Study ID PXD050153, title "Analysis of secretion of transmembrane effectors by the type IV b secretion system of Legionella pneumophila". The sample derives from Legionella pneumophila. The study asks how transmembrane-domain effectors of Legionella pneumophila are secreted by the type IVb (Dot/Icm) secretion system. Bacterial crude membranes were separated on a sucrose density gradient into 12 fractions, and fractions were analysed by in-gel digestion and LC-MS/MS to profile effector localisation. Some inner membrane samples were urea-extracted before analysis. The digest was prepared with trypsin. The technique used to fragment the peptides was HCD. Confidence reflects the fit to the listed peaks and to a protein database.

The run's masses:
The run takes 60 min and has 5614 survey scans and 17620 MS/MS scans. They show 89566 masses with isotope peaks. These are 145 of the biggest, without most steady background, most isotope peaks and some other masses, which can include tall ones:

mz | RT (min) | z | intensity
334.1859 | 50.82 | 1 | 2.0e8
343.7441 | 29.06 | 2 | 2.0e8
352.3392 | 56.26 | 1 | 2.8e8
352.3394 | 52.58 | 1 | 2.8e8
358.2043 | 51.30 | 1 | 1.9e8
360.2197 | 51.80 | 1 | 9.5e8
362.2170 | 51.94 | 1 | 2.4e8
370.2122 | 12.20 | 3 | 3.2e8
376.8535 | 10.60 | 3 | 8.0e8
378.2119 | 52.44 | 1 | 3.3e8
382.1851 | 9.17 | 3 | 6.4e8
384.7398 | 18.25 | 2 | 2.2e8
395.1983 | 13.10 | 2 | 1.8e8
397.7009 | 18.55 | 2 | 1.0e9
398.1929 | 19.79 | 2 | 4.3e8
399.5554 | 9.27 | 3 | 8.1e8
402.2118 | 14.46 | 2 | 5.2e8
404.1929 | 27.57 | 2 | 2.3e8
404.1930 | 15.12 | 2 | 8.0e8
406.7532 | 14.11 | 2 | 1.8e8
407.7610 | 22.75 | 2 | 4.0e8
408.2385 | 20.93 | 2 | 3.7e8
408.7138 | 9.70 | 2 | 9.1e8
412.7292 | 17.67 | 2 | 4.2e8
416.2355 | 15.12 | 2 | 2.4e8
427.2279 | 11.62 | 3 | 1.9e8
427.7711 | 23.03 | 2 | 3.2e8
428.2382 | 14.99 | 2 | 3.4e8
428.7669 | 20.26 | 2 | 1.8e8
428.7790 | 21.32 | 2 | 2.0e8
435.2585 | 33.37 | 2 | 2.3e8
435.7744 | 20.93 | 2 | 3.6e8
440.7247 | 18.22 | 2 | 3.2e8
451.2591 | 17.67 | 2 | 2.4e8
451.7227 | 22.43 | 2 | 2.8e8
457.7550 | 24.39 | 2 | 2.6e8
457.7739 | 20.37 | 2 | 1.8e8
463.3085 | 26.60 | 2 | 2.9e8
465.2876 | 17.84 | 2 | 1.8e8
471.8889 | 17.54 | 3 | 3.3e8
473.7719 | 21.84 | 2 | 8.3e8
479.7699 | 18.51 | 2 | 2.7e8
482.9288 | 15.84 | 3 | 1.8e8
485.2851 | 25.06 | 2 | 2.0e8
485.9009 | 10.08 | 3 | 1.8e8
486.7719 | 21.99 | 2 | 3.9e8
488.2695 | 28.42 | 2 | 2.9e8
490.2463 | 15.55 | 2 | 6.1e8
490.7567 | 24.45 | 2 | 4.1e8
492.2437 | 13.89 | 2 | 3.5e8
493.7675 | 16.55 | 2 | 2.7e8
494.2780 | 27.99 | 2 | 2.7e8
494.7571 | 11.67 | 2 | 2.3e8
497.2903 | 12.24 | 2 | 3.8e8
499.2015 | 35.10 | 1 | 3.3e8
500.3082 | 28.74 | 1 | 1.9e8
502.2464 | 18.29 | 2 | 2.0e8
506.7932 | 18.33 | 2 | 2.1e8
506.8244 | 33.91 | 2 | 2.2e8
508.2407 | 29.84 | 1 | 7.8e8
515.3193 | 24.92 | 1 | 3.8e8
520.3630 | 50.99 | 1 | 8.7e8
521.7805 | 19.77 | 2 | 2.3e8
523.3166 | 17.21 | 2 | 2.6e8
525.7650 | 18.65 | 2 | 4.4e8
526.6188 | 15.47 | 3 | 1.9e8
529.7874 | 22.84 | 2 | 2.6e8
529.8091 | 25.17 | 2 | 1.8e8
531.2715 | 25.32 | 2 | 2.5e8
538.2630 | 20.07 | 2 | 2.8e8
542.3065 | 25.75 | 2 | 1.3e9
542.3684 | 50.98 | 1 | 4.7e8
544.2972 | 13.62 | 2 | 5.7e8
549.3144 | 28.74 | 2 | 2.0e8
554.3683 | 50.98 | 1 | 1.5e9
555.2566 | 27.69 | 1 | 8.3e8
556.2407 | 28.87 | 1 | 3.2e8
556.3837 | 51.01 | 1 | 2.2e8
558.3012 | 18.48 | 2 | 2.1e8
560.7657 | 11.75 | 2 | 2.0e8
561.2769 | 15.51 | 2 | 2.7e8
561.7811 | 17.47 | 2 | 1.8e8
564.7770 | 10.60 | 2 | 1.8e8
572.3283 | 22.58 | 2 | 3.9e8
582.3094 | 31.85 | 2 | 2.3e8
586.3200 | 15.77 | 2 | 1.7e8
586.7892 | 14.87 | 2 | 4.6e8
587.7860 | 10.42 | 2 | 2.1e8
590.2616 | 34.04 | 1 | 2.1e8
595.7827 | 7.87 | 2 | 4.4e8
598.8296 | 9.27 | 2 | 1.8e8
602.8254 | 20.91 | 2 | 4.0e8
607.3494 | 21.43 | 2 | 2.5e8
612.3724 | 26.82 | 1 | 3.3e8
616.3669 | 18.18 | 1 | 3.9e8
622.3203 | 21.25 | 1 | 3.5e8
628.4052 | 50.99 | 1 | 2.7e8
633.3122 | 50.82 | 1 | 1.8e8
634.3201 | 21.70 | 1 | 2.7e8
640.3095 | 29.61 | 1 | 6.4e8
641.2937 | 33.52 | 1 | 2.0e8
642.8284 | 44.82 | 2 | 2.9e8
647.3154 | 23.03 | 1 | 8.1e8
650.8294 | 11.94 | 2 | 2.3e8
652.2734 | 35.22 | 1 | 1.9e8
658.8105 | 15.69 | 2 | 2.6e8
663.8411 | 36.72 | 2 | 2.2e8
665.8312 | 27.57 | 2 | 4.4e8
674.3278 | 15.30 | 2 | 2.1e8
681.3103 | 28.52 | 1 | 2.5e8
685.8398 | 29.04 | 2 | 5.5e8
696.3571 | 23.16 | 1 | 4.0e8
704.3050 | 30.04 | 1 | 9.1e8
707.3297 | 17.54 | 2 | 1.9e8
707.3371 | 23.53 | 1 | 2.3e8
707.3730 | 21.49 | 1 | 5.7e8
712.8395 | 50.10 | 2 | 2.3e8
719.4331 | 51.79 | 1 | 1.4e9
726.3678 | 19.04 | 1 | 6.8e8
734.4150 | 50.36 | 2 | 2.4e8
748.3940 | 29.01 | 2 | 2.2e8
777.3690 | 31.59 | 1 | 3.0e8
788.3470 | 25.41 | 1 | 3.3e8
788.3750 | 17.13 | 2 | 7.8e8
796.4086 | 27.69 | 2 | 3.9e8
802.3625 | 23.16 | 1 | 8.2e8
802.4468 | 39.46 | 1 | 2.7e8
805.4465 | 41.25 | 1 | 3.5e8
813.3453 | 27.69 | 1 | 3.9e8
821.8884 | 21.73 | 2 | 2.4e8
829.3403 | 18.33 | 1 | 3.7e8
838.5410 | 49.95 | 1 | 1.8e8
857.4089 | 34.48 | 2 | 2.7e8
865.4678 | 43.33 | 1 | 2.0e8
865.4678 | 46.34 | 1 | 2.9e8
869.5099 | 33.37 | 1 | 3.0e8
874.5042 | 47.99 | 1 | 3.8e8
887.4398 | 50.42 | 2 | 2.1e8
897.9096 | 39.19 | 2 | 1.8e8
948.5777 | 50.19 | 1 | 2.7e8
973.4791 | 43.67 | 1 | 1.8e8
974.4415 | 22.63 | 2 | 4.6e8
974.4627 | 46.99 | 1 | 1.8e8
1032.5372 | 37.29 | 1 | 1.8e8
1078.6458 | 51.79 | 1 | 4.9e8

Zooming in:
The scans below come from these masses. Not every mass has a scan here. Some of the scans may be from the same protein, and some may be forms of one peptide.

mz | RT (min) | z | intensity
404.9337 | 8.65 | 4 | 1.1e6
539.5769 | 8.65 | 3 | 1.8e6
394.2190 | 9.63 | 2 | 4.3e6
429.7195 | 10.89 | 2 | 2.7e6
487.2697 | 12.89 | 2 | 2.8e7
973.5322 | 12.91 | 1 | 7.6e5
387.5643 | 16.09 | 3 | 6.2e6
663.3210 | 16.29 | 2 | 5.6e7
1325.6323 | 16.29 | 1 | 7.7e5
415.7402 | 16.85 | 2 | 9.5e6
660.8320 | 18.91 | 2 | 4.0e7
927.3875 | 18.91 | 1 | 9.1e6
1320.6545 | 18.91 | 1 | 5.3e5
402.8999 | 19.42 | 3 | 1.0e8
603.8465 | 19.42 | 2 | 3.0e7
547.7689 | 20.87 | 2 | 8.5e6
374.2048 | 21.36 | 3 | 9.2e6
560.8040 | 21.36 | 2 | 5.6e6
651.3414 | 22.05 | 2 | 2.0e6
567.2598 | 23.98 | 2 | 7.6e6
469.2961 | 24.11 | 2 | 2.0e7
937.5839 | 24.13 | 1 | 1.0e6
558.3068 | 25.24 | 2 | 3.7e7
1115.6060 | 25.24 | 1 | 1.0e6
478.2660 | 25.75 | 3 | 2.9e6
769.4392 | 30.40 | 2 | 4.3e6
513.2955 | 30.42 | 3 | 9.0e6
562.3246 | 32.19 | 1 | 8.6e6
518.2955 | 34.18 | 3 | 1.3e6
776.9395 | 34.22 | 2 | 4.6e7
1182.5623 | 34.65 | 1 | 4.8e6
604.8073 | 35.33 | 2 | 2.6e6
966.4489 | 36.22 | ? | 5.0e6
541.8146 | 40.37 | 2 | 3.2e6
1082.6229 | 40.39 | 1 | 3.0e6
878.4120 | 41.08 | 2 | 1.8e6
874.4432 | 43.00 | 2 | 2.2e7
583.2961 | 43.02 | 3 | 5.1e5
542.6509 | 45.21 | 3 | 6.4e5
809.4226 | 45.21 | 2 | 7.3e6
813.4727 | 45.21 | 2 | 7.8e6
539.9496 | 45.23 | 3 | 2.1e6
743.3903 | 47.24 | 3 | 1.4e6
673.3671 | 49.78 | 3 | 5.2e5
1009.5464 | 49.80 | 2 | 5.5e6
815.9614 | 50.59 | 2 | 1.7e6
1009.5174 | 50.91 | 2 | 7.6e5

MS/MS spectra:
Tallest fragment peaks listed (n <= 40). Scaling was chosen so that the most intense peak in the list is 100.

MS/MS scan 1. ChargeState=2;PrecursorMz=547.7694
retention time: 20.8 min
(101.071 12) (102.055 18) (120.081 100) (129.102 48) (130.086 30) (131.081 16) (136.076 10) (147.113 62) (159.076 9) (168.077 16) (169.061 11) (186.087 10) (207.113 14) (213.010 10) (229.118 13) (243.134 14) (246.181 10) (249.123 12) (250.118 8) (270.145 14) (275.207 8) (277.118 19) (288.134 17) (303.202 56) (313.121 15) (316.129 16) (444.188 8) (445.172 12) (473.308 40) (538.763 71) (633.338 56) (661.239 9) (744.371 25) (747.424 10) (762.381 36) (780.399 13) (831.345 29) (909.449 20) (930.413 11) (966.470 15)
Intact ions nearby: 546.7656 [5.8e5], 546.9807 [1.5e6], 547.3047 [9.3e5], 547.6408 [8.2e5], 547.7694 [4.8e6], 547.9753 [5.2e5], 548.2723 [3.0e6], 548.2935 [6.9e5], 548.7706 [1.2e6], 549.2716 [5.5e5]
ID: QGFEC(+57.02)GIGVK
Probability correct: 0.99
Ion assignments:
mz,ion
147.113,y1
246.181,y2
303.202,y3
473.308,y5
633.338,y6
762.381,y7
909.449,y8
966.470,y9
186.087,b2
129.102,y1-H2O
130.086,y1-NH3
744.371,y7-H2O
168.077,b2-H2O
169.061,b2-NH3
316.129,b3-NH3
444.188,b4-H2O
445.172,b4-NH3
661.239,b6-H2O
831.345,b8-H2O
930.413,b9-H2O
101.071,a1
538.763,precursor-H2O(2+)
249.123,internal FE-CO
277.118,internal FE
102.055,imm E
120.081,imm F

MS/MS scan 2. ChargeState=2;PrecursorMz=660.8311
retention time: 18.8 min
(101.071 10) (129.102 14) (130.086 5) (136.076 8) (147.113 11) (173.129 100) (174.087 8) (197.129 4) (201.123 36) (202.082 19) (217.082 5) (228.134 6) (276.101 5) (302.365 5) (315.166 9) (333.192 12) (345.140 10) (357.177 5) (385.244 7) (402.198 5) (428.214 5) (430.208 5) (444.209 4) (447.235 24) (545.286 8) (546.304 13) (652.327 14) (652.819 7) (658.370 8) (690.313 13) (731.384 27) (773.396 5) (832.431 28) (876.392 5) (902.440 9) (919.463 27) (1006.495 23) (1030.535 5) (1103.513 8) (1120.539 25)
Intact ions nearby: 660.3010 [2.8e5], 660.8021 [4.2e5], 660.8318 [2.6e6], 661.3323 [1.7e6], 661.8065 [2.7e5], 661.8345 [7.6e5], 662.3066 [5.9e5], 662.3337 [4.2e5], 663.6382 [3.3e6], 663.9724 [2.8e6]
ID: SLNSSTGQVNWK
Probability correct: 0.99
Ion assignments:
mz,ion
147.113,y1
333.192,y2
447.235,y3
546.304,y4
731.384,y6
832.431,y7
919.463,y8
1006.495,y9
1120.539,y10
201.123,b2
315.166,b3
402.198,b4
129.102,y1-H2O
130.086,y1-NH3
430.208,y3-NH3
902.440,y8-NH3
1103.513,y10-NH3
173.129,a2
174.087,internal NS-CO
202.082,internal NS
228.134,internal LN
101.071,imm Q

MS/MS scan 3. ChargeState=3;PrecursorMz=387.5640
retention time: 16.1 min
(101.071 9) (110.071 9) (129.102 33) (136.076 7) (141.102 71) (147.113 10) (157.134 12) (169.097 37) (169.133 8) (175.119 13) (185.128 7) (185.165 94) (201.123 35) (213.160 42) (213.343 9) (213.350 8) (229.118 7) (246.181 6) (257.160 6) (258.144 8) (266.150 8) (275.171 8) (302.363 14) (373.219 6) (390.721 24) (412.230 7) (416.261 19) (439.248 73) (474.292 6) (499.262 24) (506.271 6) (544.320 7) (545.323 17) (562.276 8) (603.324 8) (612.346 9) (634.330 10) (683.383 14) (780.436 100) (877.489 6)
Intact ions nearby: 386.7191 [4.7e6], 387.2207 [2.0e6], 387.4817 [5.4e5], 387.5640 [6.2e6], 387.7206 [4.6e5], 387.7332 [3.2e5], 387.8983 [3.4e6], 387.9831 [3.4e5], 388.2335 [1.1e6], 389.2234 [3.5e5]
ID: VLAPPAISHQK
Probability correct: 0.50
Also possible: VLAPPALSHQK 0.50
Ion assignments for the leading candidate:
mz,ion
147.113,y1
275.171,y2
412.230,y3
499.262,y4
612.346,y5
683.383,y6
780.436,y7
390.721,y7(2+)
877.489,y8
439.248,y8(2+)
213.160,b2
129.102,y1-H2O
257.160,y2-H2O
258.144,y2-NH3
185.165,a2
141.102,internal AP-CO
157.134,internal LA-CO
169.097,internal AP
185.128,internal LA
201.123,internal IS
266.150,internal APP
506.271,internal PAISH
603.324,internal PPAISH
634.330,internal PAISHQ
101.071,imm Q
110.071,imm H

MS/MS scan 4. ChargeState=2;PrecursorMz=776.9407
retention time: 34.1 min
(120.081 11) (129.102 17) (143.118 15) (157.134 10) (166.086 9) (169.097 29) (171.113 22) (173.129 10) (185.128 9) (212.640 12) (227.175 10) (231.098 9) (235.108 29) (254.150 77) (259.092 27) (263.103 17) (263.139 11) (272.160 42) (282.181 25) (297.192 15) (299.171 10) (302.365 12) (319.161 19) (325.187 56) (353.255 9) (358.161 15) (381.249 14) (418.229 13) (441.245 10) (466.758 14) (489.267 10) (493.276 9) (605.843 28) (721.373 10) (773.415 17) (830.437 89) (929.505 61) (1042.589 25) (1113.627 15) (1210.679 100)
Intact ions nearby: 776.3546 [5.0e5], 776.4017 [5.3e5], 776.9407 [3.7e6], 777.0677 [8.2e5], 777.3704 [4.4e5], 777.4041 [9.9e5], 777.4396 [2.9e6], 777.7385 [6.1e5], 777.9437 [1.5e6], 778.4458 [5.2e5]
ID: GLTAPALVGGNLAVGDK
Probability correct: 0.99
Ion assignments:
mz,ion
319.161,y3
418.229,y4
489.267,y5
773.415,y8
830.437,y9
929.505,y10
1042.589,y11
1113.627,y12
1210.679,y13
605.843,y13(2+)
171.113,b2
272.160,b3
129.102,y1-H2O
254.150,b3-H2O
325.187,b4-H2O
493.276,b6-H2O
143.118,a2
157.134,internal AL-CO
169.097,internal AP
185.128,internal AL
282.181,internal PAL
299.171,internal NLA
381.249,internal PALV

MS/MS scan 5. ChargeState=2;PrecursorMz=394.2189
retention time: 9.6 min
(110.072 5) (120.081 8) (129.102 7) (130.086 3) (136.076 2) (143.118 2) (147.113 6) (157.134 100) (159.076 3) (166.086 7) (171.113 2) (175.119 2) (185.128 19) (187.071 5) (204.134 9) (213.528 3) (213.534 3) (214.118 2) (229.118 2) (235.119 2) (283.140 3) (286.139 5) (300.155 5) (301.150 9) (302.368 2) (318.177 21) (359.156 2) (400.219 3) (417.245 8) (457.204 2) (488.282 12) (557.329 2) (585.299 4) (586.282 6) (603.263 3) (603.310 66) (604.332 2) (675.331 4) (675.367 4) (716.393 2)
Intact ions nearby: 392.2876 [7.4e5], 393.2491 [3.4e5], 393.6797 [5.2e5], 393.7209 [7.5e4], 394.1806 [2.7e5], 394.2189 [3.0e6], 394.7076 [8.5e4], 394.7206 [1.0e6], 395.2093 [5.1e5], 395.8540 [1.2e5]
ID: AIDAVNGK
Probability correct: 0.99
Ion assignments:
mz,ion
147.113,y1
204.134,y2
318.177,y3
417.245,y4
488.282,y5
603.310,y6
716.393,y7
185.128,b2
300.155,b3
129.102,y1-H2O
130.086,y1-NH3
301.150,y3-NH3
400.219,y4-NH3
585.299,y6-H2O
586.282,y6-NH3
157.134,a2
143.118,internal AV-CO
159.076,internal DA-CO
171.113,internal AV
187.071,internal DA
214.118,internal VN
229.118,internal ID
286.139,internal DAV

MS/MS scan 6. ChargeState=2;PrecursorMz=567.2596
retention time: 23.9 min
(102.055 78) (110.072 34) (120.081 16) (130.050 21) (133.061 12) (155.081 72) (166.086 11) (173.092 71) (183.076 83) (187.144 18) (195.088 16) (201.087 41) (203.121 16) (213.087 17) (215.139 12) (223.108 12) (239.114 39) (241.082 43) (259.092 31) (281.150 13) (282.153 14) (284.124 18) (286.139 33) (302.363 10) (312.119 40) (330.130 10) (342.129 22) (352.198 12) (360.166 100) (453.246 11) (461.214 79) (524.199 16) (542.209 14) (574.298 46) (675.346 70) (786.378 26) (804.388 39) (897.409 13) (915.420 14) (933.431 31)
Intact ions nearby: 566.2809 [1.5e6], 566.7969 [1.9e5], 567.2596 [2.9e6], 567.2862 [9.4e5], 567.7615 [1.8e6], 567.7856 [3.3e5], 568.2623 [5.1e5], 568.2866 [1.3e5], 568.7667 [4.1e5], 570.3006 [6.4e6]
ID: EAEETLTHGF
Probability correct: 0.99
Ion assignments:
mz,ion
166.086,y1
223.108,y2
360.166,y3
461.214,y4
574.298,y5
675.346,y6
804.388,y7
933.431,y8
201.087,b2
330.130,b3
786.378,y7-H2O
915.420,y8-H2O
183.076,b2-H2O
312.119,b3-H2O
542.209,b5-H2O
102.055,a1
173.092,a2
187.144,internal TL-CO
195.088,internal HG
215.139,internal TL
239.114,internal TH
241.082,internal EE-H2O
259.092,internal EE
352.198,internal LTH
453.246,internal TLTH
110.072,imm H
120.081,imm F

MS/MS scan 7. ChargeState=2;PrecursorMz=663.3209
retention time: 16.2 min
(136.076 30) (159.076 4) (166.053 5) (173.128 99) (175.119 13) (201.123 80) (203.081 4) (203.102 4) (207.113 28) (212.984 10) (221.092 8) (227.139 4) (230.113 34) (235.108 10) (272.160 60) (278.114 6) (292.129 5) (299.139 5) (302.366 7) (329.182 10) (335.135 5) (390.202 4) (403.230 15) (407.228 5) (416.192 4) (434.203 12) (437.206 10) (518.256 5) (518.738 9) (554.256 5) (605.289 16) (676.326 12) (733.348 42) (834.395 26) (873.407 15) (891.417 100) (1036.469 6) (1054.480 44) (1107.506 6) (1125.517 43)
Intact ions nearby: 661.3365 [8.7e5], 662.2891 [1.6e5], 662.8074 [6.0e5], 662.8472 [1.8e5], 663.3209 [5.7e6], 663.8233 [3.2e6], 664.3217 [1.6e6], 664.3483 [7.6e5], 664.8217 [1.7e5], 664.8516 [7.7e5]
ID: SIAYGTGASDVER
Probability correct: 0.99
Ion assignments:
mz,ion
175.119,y1
403.230,y3
518.256,y4
605.289,y5
676.326,y6
733.348,y7
834.395,y8
891.417,y9
1054.480,y10
1125.517,y11
201.123,b2
272.160,b3
873.407,y9-H2O
437.206,y9-H2O(2+)
1036.469,y10-H2O
518.738,y10-H2O(2+)
1107.506,y11-H2O
554.256,y11-H2O(2+)
173.128,a2
159.076,internal GT
207.113,internal AY-CO
221.092,internal YG
230.113,internal TGA
235.108,internal AY
292.129,internal AYG
136.076,imm Y

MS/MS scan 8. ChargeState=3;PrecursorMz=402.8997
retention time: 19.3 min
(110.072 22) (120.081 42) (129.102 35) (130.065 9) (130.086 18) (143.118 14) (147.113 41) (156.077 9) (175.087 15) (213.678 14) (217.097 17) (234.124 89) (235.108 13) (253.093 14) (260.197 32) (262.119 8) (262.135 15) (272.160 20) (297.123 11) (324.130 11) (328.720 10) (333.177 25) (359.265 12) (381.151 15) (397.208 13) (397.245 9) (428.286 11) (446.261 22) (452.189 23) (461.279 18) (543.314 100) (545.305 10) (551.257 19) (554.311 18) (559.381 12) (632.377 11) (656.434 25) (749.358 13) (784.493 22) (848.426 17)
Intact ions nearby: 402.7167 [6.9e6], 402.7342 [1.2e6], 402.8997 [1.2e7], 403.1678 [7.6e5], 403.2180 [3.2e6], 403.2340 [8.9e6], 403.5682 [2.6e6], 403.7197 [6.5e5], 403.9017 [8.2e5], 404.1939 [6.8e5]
ID: VADHGAPSLVLK
Probability correct: 0.99
Ion assignments:
mz,ion
147.113,y1
260.197,y2
359.265,y3
559.381,y5
656.434,y6
328.720,y6(2+)
784.493,y8
461.279,y9(2+)
554.311,y11(2+)
551.257,b6
848.426,b9
129.102,y1-H2O
130.086,y1-NH3
545.305,y11-H2O(2+)
143.118,a2
324.130,internal ADH
381.151,internal ADHG
397.245,internal PSLV
110.072,imm H

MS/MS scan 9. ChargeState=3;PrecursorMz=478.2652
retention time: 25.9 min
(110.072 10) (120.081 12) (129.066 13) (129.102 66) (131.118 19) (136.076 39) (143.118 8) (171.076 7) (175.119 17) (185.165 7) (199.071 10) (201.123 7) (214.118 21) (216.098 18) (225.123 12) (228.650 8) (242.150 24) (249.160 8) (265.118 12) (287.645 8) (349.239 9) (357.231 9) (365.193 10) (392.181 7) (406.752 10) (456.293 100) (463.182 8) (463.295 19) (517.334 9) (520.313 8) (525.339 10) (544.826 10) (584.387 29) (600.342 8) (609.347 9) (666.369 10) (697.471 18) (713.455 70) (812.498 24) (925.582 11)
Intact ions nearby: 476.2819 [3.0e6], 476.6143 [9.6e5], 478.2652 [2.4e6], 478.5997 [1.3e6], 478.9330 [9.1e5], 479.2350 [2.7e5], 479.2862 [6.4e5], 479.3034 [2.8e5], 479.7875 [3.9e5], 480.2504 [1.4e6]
ID: TNEYLN(+0.98)IKPAIR
Probability correct: 0.99
Ion assignments:
mz,ion
175.119,y1
456.293,y4
228.650,y4(2+)
584.387,y5
697.471,y6
349.239,y6(2+)
812.498,y7
406.752,y7(2+)
925.582,y8
463.295,y8(2+)
544.826,y9(2+)
609.347,y10(2+)
666.369,y11(2+)
216.098,b2
600.342,y10-H2O(2+)
199.071,b2-NH3
392.181,internal YLN(+0.98)
136.076,imm Y

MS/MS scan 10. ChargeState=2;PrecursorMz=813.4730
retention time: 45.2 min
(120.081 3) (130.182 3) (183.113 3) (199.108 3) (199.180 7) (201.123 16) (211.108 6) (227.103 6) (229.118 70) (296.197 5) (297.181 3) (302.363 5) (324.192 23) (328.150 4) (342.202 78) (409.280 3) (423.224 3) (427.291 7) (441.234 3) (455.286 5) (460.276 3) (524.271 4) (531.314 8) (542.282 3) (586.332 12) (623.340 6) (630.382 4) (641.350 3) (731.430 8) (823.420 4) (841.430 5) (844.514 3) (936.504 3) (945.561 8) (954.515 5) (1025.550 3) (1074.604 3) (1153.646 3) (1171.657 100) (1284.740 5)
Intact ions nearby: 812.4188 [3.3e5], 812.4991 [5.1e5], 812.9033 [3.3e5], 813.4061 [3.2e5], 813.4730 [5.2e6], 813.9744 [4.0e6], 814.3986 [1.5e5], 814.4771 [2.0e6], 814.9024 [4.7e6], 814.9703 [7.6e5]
ID: EVLIPETITVAELAK
Probability correct: 0.99
Ion assignments:
mz,ion
460.276,y4
531.314,y5
630.382,y6
731.430,y7
844.514,y8
945.561,y9
1074.604,y10
1171.657,y11
586.332,y11(2+)
1284.740,y12
229.118,b2
342.202,b3
455.286,b4
1153.646,y11-H2O
211.108,b2-H2O
324.192,b3-H2O
201.123,a2
427.291,a4
199.108,internal PE-CO
227.103,internal PE
328.150,internal PET
441.234,internal IPET
542.282,internal PETIT
641.350,internal PETITV

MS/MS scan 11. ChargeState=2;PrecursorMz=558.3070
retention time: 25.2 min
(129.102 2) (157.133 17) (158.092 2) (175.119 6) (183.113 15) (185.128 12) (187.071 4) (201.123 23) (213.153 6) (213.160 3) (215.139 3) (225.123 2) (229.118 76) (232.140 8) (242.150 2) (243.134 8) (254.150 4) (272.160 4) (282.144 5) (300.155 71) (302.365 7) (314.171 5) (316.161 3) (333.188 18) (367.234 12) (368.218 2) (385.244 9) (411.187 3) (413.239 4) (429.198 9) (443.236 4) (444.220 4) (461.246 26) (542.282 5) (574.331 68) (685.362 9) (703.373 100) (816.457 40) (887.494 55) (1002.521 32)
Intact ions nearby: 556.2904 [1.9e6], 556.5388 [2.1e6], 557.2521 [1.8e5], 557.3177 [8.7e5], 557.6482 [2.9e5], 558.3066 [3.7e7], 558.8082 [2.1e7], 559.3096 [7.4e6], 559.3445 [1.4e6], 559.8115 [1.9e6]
ID: LDALELQTGR
Probability correct: 0.99
Ion assignments:
mz,ion
175.119,y1
232.140,y2
333.188,y3
461.246,y4
574.331,y5
703.373,y6
816.457,y7
887.494,y8
1002.521,y9
229.118,b2
300.155,b3
413.239,b4
542.282,b5
158.092,y1-NH3
316.161,y3-NH3
443.236,y4-H2O
444.220,y4-NH3
685.362,y6-H2O
282.144,b3-H2O
201.123,a2
272.160,a3
385.244,a4
157.133,internal AL-CO
185.128,internal AL
187.071,internal DA
215.139,internal LE-CO
225.123,internal LE-H2O
242.150,internal LQ
243.134,internal LE
314.171,internal ALE
429.198,internal DALE

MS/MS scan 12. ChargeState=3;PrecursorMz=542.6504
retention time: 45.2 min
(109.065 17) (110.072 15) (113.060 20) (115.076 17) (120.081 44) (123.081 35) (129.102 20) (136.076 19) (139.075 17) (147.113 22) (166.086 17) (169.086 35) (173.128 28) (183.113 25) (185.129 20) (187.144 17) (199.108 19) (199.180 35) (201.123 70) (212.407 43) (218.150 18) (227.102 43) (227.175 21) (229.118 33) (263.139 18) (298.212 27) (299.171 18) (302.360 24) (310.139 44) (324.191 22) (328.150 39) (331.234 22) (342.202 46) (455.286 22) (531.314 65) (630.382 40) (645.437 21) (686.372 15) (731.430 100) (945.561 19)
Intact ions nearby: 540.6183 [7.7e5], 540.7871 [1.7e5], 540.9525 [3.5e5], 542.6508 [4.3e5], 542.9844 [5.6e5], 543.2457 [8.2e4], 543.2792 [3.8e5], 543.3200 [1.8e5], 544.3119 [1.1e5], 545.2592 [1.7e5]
The same neutral mass as scan 10, at another charge and at about the same time. Recurring here: that scan's b2, b3, b4, y5, y6, y7 and y9.
ID: EVLIPETITVAELAK
Probability correct: 0.99
Ion assignments:
mz,ion
147.113,y1
218.150,y2
331.234,y3
531.314,y5
630.382,y6
731.430,y7
945.561,y9
229.118,b2
342.202,b3
455.286,b4
129.102,y1-H2O
324.191,b3-H2O
201.123,a2
185.129,internal LA
199.108,internal PE-CO
199.180,internal LI-CO
227.102,internal PE
227.175,internal LI
310.139,internal PET-H2O
328.150,internal PET

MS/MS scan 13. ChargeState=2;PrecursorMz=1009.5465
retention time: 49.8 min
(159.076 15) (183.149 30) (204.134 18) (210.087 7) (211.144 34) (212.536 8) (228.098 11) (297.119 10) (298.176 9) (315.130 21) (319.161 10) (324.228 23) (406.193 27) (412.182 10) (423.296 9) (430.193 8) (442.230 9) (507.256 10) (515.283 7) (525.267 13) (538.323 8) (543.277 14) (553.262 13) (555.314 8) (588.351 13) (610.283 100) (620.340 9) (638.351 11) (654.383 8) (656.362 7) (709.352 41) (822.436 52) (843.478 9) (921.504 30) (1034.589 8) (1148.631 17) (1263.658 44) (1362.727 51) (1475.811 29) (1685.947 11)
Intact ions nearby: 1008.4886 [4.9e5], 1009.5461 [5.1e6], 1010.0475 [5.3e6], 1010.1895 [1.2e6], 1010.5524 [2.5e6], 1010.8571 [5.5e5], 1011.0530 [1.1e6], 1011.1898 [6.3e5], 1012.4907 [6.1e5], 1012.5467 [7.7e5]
ID: ASSSPIIVDNLVLVGFSDGK
Probability correct: 0.99
Ion assignments:
mz,ion
204.134,y2
319.161,y3
406.193,y4
553.262,y5
610.283,y6
709.352,y7
822.436,y8
921.504,y9
1034.589,y10
1148.631,y11
1263.658,y12
1362.727,y13
1475.811,y14
1685.947,y16
843.478,y16(2+)
159.076,b2
430.193,b5
543.277,b6
656.362,b7
228.098,b3-H2O
315.130,b4-H2O
412.182,b5-H2O
525.267,b6-H2O
638.351,b7-H2O
515.283,a6
183.149,internal PI-CO
211.144,internal PI
298.176,internal SPI
324.228,internal PII
423.296,internal PIIV
442.230,internal IVDN
538.323,internal PIIVD

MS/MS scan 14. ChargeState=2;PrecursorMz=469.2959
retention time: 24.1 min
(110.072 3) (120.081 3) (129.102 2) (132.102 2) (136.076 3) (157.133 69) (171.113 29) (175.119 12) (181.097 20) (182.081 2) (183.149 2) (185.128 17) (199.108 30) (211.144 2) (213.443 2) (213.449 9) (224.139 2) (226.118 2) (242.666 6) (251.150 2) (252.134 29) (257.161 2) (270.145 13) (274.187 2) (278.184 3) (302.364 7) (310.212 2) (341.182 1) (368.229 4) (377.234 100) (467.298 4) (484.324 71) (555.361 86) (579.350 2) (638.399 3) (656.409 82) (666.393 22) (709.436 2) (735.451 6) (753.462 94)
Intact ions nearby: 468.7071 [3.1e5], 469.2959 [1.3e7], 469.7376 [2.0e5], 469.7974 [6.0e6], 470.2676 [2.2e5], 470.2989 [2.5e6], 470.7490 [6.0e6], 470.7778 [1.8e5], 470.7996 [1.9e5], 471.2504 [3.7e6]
ID: ALPTAPIVR
Probability correct: 0.99
Ion assignments:
mz,ion
175.119,y1
274.187,y2
484.324,y4
242.666,y4(2+)
555.361,y5
278.184,y5(2+)
656.409,y6
753.462,y7
377.234,y7(2+)
185.128,b2
257.161,y2-NH3
467.298,y4-NH3
638.399,y6-H2O
735.451,y7-H2O
368.229,y7-H2O(2+)
157.133,a2
171.113,internal PT-CO
181.097,internal PT-H2O
183.149,internal LP-CO
199.108,internal PT
211.144,internal LP
252.134,internal PTA-H2O
270.145,internal PTA
310.212,internal PIV
579.350,internal PTAPIV

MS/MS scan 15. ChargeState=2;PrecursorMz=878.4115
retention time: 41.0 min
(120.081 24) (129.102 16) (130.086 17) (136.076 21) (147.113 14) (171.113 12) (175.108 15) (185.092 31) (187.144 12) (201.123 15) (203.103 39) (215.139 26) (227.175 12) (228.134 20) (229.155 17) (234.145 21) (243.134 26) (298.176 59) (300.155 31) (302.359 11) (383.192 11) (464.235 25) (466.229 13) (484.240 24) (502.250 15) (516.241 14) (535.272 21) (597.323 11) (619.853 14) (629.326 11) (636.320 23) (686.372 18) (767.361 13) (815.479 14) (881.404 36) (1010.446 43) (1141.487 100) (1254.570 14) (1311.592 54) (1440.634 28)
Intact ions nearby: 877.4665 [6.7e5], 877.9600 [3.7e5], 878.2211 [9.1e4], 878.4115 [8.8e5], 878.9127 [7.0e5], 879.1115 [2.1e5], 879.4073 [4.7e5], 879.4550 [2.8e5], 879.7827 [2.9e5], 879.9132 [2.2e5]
ID: TTIEGIMENMTATESK
Probability correct: 0.99
Ion assignments:
mz,ion
147.113,y1
234.145,y2
464.235,y4
535.272,y5
636.320,y6
767.361,y7
881.404,y8
1010.446,y9
1141.487,y10
1254.570,y11
1311.592,y12
1440.634,y13
203.103,b2
502.250,b5
129.102,y1-H2O
130.086,y1-NH3
185.092,b2-H2O
298.176,b3-H2O
484.240,b5-H2O
597.323,b6-H2O
175.108,a2
171.113,internal GI
187.144,internal TI-CO
215.139,internal TI
243.134,internal IE
300.155,internal IEG

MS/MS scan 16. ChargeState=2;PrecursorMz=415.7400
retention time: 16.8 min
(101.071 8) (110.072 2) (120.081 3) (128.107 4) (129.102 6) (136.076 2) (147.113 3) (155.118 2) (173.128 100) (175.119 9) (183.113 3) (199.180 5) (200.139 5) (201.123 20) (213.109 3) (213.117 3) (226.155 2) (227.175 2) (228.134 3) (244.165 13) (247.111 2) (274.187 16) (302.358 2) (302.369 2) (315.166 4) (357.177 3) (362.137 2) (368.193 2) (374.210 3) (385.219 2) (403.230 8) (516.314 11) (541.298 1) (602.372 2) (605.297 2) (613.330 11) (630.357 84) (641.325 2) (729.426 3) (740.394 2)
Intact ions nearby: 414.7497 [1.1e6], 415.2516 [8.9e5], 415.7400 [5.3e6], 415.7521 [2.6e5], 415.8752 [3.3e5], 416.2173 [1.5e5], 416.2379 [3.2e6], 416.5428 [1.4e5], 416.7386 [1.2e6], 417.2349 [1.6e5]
ID: TVNIEVR
Probability correct: 0.95
Ion assignments:
mz,ion
175.119,y1
274.187,y2
403.230,y3
516.314,y4
630.357,y5
729.426,y6
201.123,b2
315.166,b3
385.219,y3-H2O
613.330,y5-NH3
183.113,b2-H2O
173.128,a2
200.139,internal NI-CO
228.134,internal NI
357.177,internal NIE

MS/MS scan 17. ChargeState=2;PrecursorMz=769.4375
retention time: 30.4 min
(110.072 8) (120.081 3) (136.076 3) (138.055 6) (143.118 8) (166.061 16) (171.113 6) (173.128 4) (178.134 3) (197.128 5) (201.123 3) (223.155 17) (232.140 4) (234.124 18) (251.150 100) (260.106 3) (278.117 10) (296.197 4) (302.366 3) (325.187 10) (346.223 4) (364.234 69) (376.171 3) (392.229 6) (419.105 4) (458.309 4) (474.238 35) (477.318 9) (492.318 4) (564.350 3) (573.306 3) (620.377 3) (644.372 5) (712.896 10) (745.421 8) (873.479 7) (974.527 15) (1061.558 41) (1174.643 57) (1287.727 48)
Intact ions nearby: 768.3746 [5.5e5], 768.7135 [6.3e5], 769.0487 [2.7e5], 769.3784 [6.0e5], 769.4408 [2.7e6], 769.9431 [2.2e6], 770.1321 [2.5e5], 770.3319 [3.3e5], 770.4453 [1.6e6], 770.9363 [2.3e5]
ID: LHILSTQTGELLGR
Probability correct: 0.99
Ion assignments:
mz,ion
232.140,y2
458.309,y4
644.372,y6
745.421,y7
873.479,y8
974.527,y9
1061.558,y10
1174.643,y11
1287.727,y12
712.896,y13(2+)
251.150,b2
364.234,b3
477.318,b4
564.350,b5
346.223,b3-H2O
223.155,a2
143.118,internal LG-CO
171.113,internal LG
173.128,internal LS-CO
201.123,internal LS
110.072,imm H

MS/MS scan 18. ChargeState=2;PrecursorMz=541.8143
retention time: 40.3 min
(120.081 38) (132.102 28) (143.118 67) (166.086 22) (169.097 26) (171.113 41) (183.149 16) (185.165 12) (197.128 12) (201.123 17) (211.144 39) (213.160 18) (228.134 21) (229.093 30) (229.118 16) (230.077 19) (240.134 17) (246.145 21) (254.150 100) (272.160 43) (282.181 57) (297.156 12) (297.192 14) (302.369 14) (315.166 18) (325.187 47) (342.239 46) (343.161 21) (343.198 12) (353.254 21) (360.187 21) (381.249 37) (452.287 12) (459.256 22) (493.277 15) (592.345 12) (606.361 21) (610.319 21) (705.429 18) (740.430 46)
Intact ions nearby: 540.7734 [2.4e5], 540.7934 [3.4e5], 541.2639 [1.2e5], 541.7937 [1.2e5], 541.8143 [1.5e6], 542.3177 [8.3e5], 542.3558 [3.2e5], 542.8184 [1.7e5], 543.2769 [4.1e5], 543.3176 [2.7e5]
Compared with scan 4, the neutral mass is about 470.25 Da lighter. Shared peaks include that scan's b2 and b3. Shifted by that mass: that scan's y9 to 360.187 (y4 here), y10 to 459.256 (y5 here), y13 to 740.430 (y8 here).
ID: GLTAPALVGGNL
Probability correct: 0.99
Ion assignments:
mz,ion
132.102,y1
246.145,y2
360.187,y4
459.256,y5
740.430,y8
171.113,b2
272.160,b3
343.198,b4
228.134,y2-H2O
229.118,y2-NH3
343.161,y4-NH3
254.150,b3-H2O
325.187,b4-H2O
493.277,b6-H2O
606.361,b7-H2O
705.429,b8-H2O
143.118,a2
169.097,internal AP
185.165,internal LV-CO
213.160,internal LV
229.093,internal GGN
240.134,internal APA
282.181,internal PAL
381.249,internal PALV

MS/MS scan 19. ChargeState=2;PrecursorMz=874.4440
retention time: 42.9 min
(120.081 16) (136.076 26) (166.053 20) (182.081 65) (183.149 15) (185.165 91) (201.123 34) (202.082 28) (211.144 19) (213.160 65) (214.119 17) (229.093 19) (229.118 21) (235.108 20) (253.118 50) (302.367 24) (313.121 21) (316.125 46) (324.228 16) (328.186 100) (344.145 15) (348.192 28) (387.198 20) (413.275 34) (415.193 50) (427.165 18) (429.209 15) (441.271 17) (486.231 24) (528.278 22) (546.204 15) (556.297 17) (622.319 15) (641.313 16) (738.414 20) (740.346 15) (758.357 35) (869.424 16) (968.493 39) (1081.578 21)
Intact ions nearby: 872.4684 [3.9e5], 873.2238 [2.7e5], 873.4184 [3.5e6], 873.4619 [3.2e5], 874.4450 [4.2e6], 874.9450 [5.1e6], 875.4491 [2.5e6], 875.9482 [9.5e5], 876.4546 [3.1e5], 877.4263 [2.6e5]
ID: LVDIDSDPIISNNVAY
Probability correct: 0.99
Ion assignments:
mz,ion
182.081,y1
253.118,y2
213.160,b2
328.186,b3
441.271,b4
556.297,b5
758.357,b7
968.493,b9
1081.578,b10
235.108,y2-H2O
740.346,b7-H2O
185.165,a2
413.275,a4
183.149,internal PI-CO
201.123,internal IS
202.082,internal SN
211.144,internal PI
214.119,internal NV
229.093,internal NN
229.118,internal DI
316.125,internal SNN
324.228,internal PII
344.145,internal DID
415.193,internal SNNV
429.209,internal ISNN
136.076,imm Y

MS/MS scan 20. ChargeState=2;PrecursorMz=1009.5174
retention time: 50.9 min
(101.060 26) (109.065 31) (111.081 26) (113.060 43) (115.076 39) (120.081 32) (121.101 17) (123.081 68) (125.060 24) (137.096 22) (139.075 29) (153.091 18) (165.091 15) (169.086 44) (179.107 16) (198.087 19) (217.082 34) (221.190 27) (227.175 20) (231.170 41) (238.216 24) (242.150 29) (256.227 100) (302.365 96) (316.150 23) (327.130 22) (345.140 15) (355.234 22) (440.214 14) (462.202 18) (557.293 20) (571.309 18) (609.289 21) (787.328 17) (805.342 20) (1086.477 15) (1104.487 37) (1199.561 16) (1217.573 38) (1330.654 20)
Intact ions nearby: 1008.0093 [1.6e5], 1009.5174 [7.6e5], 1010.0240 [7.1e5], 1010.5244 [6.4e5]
ID: SGM(+15.99)GIDDLLDAILLQSEVL
Probability correct: 0.90
Ion assignments:
mz,ion
231.170,y2
462.202,b5
805.342,b8
1104.487,b11
1217.573,b12
1330.654,b13
557.293,y5-H2O
787.328,b8-H2O
1086.477,b11-H2O
1199.561,b12-H2O
316.150,internal SEV
327.130,internal QSE-H2O
345.140,internal QSE
355.234,internal LLQ

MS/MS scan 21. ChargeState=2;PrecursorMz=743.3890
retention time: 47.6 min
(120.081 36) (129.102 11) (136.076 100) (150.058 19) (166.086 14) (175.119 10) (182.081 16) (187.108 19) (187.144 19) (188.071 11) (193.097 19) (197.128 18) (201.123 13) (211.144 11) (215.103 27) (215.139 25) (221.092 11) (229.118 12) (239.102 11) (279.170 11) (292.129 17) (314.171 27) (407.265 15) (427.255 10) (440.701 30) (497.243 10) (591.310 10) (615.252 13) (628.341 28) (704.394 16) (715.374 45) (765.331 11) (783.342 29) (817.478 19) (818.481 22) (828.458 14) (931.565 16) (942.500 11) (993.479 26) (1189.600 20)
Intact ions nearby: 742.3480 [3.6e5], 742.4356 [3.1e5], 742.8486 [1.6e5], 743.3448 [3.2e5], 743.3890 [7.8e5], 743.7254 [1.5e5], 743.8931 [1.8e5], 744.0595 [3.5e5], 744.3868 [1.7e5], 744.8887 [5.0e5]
ID: none found

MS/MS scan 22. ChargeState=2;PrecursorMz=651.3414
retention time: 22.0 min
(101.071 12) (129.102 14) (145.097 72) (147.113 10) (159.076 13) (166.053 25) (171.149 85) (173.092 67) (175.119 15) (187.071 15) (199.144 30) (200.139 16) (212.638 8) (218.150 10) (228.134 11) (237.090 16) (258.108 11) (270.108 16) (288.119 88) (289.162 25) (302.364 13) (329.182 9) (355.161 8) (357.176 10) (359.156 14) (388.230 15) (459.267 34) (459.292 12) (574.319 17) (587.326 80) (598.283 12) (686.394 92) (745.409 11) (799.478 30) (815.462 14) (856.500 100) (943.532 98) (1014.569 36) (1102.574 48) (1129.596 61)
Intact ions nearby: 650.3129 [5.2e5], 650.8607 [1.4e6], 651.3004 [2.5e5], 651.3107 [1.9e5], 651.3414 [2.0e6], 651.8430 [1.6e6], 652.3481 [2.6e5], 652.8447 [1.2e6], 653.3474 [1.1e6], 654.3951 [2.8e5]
ID: TADASGLVQAVNR
Probability correct: 0.90
Ion assignments:
mz,ion
175.119,y1
289.162,y2
388.230,y3
459.267,y4
587.326,y5
686.394,y6
799.478,y7
856.500,y8
943.532,y9
1014.569,y10
1129.596,y11
173.092,b2
288.119,b3
359.156,b4
270.108,b3-H2O
598.283,b7-H2O
145.097,a2
159.076,internal AS
187.071,internal AD
200.139,internal VQ-CO
228.134,internal VQ
258.108,internal ADA
329.182,internal ASGL
101.071,imm Q

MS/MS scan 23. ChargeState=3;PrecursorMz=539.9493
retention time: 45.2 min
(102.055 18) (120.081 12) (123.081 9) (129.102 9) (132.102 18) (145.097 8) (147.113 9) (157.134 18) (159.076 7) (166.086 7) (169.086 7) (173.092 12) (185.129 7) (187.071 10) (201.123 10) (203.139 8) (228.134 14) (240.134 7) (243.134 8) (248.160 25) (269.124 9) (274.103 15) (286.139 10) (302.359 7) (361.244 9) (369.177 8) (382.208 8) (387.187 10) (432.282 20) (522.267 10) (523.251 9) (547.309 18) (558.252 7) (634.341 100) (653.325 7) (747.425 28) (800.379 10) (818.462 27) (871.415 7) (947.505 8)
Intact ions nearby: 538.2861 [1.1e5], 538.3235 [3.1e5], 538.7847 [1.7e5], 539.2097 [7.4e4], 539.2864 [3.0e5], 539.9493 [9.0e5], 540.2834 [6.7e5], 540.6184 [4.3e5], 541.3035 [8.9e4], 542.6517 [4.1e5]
ID: ADVQGSLEAISDALTK
Probability correct: 0.99
Ion assignments:
mz,ion
147.113,y1
248.160,y2
361.244,y3
432.282,y4
547.309,y5
634.341,y6
747.425,y7
818.462,y8
947.505,y9
187.071,b2
286.139,b3
558.252,b6
800.379,b8
871.415,b9
129.102,y1-H2O
653.325,b7-H2O
159.076,a2
157.134,internal AI-CO
185.129,internal AI
201.123,internal SL
228.134,internal VQ
243.134,internal LE
274.103,internal SDA
387.187,internal GSLE
102.055,imm E

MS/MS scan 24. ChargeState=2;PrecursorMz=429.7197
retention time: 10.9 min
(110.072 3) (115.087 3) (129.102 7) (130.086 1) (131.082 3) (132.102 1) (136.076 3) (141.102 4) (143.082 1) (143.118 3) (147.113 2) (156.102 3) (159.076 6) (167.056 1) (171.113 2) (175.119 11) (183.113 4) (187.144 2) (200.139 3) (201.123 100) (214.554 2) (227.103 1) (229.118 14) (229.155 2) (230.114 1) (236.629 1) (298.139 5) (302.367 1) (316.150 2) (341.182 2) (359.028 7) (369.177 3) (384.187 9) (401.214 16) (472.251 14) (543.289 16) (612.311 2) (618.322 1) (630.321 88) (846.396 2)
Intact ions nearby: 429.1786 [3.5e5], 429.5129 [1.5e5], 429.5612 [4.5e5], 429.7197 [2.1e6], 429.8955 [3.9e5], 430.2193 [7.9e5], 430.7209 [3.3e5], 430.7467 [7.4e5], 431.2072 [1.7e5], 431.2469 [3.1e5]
ID: DISAAPER
Probability correct: 0.99
Ion assignments:
mz,ion
175.119,y1
401.214,y3
472.251,y4
236.629,y4(2+)
543.289,y5
630.321,y6
229.118,b2
316.150,b3
384.187,y3-NH3
612.311,y6-H2O
298.139,b3-H2O
369.177,b4-H2O
201.123,a2
115.087,internal AA-CO
131.082,internal SA-CO
143.082,internal AA
159.076,internal SA
227.103,internal PE
230.114,internal SAA

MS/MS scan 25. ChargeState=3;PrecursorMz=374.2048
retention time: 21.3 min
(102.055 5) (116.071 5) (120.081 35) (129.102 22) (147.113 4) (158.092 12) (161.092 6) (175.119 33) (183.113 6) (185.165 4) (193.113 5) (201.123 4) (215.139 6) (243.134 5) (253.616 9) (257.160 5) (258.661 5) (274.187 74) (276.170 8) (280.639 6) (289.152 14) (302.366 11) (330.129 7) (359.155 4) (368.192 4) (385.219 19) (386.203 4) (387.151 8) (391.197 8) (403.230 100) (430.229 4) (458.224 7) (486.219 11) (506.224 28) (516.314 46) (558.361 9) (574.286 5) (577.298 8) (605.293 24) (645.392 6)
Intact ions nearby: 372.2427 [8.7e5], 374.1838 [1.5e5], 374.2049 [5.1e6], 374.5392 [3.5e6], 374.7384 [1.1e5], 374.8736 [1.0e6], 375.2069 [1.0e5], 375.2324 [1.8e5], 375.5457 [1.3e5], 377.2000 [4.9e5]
ID: FKDDVLEVR
Probability correct: 0.98
Ion assignments:
mz,ion
175.119,y1
274.187,y2
403.230,y3
516.314,y4
258.661,y4(2+)
276.170,b2
391.197,b3
506.224,b4
253.616,b4(2+)
605.293,b5
158.092,y1-NH3
257.160,y2-NH3
385.219,y3-H2O
386.203,y3-NH3
193.113,y3-H2O(2+)
577.298,a5
215.139,internal LE-CO
243.134,internal LE
330.129,internal DDV
359.155,internal KDD
458.224,internal KDDV
102.055,imm E
120.081,imm F

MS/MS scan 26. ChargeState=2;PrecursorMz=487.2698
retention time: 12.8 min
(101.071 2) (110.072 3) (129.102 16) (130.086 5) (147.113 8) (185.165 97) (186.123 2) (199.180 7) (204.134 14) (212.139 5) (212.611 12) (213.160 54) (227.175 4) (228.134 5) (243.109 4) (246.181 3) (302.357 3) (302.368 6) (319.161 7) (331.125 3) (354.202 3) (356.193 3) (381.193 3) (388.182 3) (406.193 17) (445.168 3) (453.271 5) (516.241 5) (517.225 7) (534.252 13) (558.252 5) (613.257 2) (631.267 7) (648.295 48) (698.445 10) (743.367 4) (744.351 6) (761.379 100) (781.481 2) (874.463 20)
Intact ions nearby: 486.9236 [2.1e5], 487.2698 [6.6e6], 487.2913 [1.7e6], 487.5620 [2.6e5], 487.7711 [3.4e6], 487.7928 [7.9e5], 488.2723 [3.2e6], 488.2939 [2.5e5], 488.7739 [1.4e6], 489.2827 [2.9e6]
ID: VLLNQSDGK
Probability correct: 0.99
Ion assignments:
mz,ion
147.113,y1
204.134,y2
319.161,y3
406.193,y4
534.252,y5
648.295,y6
761.379,y7
381.193,y7(2+)
874.463,y8
213.160,b2
129.102,y1-H2O
130.086,y1-NH3
186.123,y2-H2O
388.182,y4-H2O
516.241,y5-H2O
517.225,y5-NH3
631.267,y6-NH3
743.367,y7-H2O
744.351,y7-NH3
185.165,a2
199.180,internal LL-CO
227.175,internal LL
228.134,internal LN
243.109,internal NQ
331.125,internal QSD
356.193,internal LNQ
445.168,internal NQSD
101.071,imm Q

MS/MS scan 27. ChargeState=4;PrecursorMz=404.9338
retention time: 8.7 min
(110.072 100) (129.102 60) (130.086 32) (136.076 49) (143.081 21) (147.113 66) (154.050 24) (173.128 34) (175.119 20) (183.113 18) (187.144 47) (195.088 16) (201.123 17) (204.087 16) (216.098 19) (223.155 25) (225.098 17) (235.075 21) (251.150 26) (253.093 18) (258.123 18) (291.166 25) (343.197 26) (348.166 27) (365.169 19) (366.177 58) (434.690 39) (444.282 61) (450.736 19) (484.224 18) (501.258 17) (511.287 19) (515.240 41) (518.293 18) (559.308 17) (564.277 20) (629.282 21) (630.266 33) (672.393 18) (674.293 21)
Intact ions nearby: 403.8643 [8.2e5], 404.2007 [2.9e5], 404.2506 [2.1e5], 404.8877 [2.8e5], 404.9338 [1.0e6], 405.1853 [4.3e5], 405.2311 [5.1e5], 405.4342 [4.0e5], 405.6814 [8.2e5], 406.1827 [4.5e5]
ID: SM(+15.99)SQVTVGHDMHSGK
Probability correct: 0.90
Ion assignments:
mz,ion
147.113,y1
291.166,y3
674.293,y6
434.690,y8(2+)
484.224,y9(2+)
235.075,b2
129.102,y1-H2O
130.086,y1-NH3
110.072,imm H

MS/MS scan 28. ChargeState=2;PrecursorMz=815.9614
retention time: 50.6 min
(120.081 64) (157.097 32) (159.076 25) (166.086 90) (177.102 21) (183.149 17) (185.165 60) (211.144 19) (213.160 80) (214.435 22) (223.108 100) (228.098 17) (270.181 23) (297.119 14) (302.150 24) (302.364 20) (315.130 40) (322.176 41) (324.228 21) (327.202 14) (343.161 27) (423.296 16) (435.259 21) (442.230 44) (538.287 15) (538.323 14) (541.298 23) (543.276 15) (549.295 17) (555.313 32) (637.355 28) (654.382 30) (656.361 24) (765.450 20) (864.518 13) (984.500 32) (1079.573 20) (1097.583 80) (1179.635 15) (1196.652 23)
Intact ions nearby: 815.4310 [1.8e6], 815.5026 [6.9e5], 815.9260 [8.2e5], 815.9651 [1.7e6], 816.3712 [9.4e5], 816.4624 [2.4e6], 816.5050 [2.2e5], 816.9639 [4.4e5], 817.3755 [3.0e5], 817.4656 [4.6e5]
Compared with scan 13, this peptide measures about 387.17 Da lighter. Shared peaks include scan 13's b2, b6 and b7. Shifted by that mass: scan 13's y5 to 166.086 (y1 here), y6 to 223.108 (y2 here), y7 to 322.176 (y3 here), y8 to 435.259 (y4 here).
ID: ASSSPIIVDNLVLVGF
Probability correct: 0.90
Ion assignments:
mz,ion
166.086,y1
223.108,y2
322.176,y3
435.259,y4
159.076,b2
543.276,b6
656.361,b7
984.500,b10
1097.583,b11
1196.652,b12
228.098,b3-H2O
315.130,b4-H2O
1079.573,b11-H2O
1179.635,b12-NH3
157.097,internal VG
183.149,internal PI-CO
185.165,internal IV-CO
211.144,internal PI
213.160,internal IV
270.181,internal LVG
324.228,internal PII
327.202,internal NLV
343.161,internal DNL
423.296,internal PIIV
442.230,internal IVDN
538.323,internal PIIVD
120.081,imm F

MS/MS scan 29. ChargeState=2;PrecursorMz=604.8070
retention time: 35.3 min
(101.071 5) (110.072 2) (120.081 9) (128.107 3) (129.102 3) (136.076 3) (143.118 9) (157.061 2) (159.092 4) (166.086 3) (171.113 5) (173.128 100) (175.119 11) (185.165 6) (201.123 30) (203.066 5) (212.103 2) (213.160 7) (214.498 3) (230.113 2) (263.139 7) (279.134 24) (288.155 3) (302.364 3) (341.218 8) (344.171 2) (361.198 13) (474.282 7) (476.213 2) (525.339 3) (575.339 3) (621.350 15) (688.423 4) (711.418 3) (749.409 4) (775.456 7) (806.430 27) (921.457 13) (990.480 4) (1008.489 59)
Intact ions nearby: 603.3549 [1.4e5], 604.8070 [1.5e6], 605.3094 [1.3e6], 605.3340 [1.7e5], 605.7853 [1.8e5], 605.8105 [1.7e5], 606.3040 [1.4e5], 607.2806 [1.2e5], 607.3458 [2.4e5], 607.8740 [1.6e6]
ID: SLSDGQFIWR
Probability correct: 0.99
Ion assignments:
mz,ion
175.119,y1
361.198,y2
474.282,y3
621.350,y4
749.409,y5
806.430,y6
921.457,y7
1008.489,y8
201.123,b2
288.155,b3
344.171,y2-NH3
990.480,y8-H2O
173.128,a2
203.066,internal SD
101.071,imm Q
120.081,imm F
159.092,imm W

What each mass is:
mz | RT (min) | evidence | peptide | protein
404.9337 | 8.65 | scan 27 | SM(+15.99)SQVTVGHDMHSGK | infB
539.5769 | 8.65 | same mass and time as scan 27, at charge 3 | SM(+15.99)SQVTVGHDMHSGK | infB
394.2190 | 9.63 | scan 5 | AIDAVNGK | bamB
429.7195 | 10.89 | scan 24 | DISAAPER | infB
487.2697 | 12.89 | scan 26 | VLLNQSDGK | bamB
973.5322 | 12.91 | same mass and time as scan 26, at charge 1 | VLLNQSDGK | bamB
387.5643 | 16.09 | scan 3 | VLAPPAISHQK (I or L uncertain) | bamB
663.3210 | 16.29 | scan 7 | SIAYGTGASDVER | bamB
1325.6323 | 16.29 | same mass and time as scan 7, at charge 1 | SIAYGTGASDVER | bamB
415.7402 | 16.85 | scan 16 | TVNIEVR | infB
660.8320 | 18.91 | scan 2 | SLNSSTGQVNWK | bamB
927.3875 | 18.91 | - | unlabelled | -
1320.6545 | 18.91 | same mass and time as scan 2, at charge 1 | SLNSSTGQVNWK | bamB
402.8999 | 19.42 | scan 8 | VADHGAPSLVLK | bamB
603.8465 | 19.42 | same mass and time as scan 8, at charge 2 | VADHGAPSLVLK | bamB
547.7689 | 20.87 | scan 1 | QGFEC(+57.02)GIGVK | infB
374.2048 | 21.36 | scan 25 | FKDDVLEVR | infB
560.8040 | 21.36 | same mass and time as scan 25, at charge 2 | FKDDVLEVR | infB
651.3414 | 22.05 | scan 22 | TADASGLVQAVNR | bamB
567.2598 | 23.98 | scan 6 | EAEETLTHGF | infB
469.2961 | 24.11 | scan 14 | ALPTAPIVR | infB
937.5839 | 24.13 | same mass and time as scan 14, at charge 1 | ALPTAPIVR | infB
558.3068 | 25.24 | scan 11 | LDALELQTGR | bamB
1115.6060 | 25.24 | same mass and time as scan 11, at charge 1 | LDALELQTGR | bamB
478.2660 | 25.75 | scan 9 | TNEYLN(+0.98)IKPAIR | bamB
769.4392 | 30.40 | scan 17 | LHILSTQTGELLGR | bamB
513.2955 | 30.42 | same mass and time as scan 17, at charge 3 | LHILSTQTGELLGR | bamB
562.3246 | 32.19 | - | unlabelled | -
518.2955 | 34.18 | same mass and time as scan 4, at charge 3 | GLTAPALVGGNLAVGDK | bamB
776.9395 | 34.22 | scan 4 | GLTAPALVGGNLAVGDK | bamB
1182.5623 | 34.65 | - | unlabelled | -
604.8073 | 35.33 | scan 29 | SLSDGQFIWR | bamB (or a close relative)
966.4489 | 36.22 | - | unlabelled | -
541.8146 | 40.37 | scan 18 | GLTAPALVGGNL | bamB
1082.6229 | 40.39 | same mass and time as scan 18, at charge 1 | GLTAPALVGGNL | bamB
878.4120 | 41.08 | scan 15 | TTIEGIMENMTATESK | infB
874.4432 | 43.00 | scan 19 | LVDIDSDPIISNNVAY | bamB
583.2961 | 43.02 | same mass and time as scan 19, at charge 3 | LVDIDSDPIISNNVAY | bamB
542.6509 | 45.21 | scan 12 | EVLIPETITVAELAK | infB
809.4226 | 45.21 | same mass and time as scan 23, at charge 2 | ADVQGSLEAISDALTK | infB
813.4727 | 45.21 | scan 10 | EVLIPETITVAELAK | infB
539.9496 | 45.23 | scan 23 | ADVQGSLEAISDALTK | infB
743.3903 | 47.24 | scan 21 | unlabelled | -
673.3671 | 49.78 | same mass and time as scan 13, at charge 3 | ASSSPIIVDNLVLVGFSDGK | a variant or close relative of bamB
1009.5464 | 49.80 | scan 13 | ASSSPIIVDNLVLVGFSDGK | a variant or close relative of bamB
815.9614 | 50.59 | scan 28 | ASSSPIIVDNLVLVGF | a variant or close relative of bamB
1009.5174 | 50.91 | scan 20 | SGM(+15.99)GIDDLLDAILLQSEVL | infB

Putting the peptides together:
- Scans 1, 6, 10, 12, 14, 15, 16, 20, 23, 24, 25 and 27: 11 peptides of Translation initiation factor IF-2 (infB, Q5ZRV4). These scans cover residues 57-64, 71-92, 269-302, 516-534, 651-666, 674-689 and 827-845 of its 868 residues.
- Scans 2, 3, 4, 5, 7, 8, 9, 11, 13, 17, 18, 19, 22, 26, 28 and 29: 16 peptides of Outer membrane protein assembly factor BamB (bamB, Q5X521) or of its close relatives.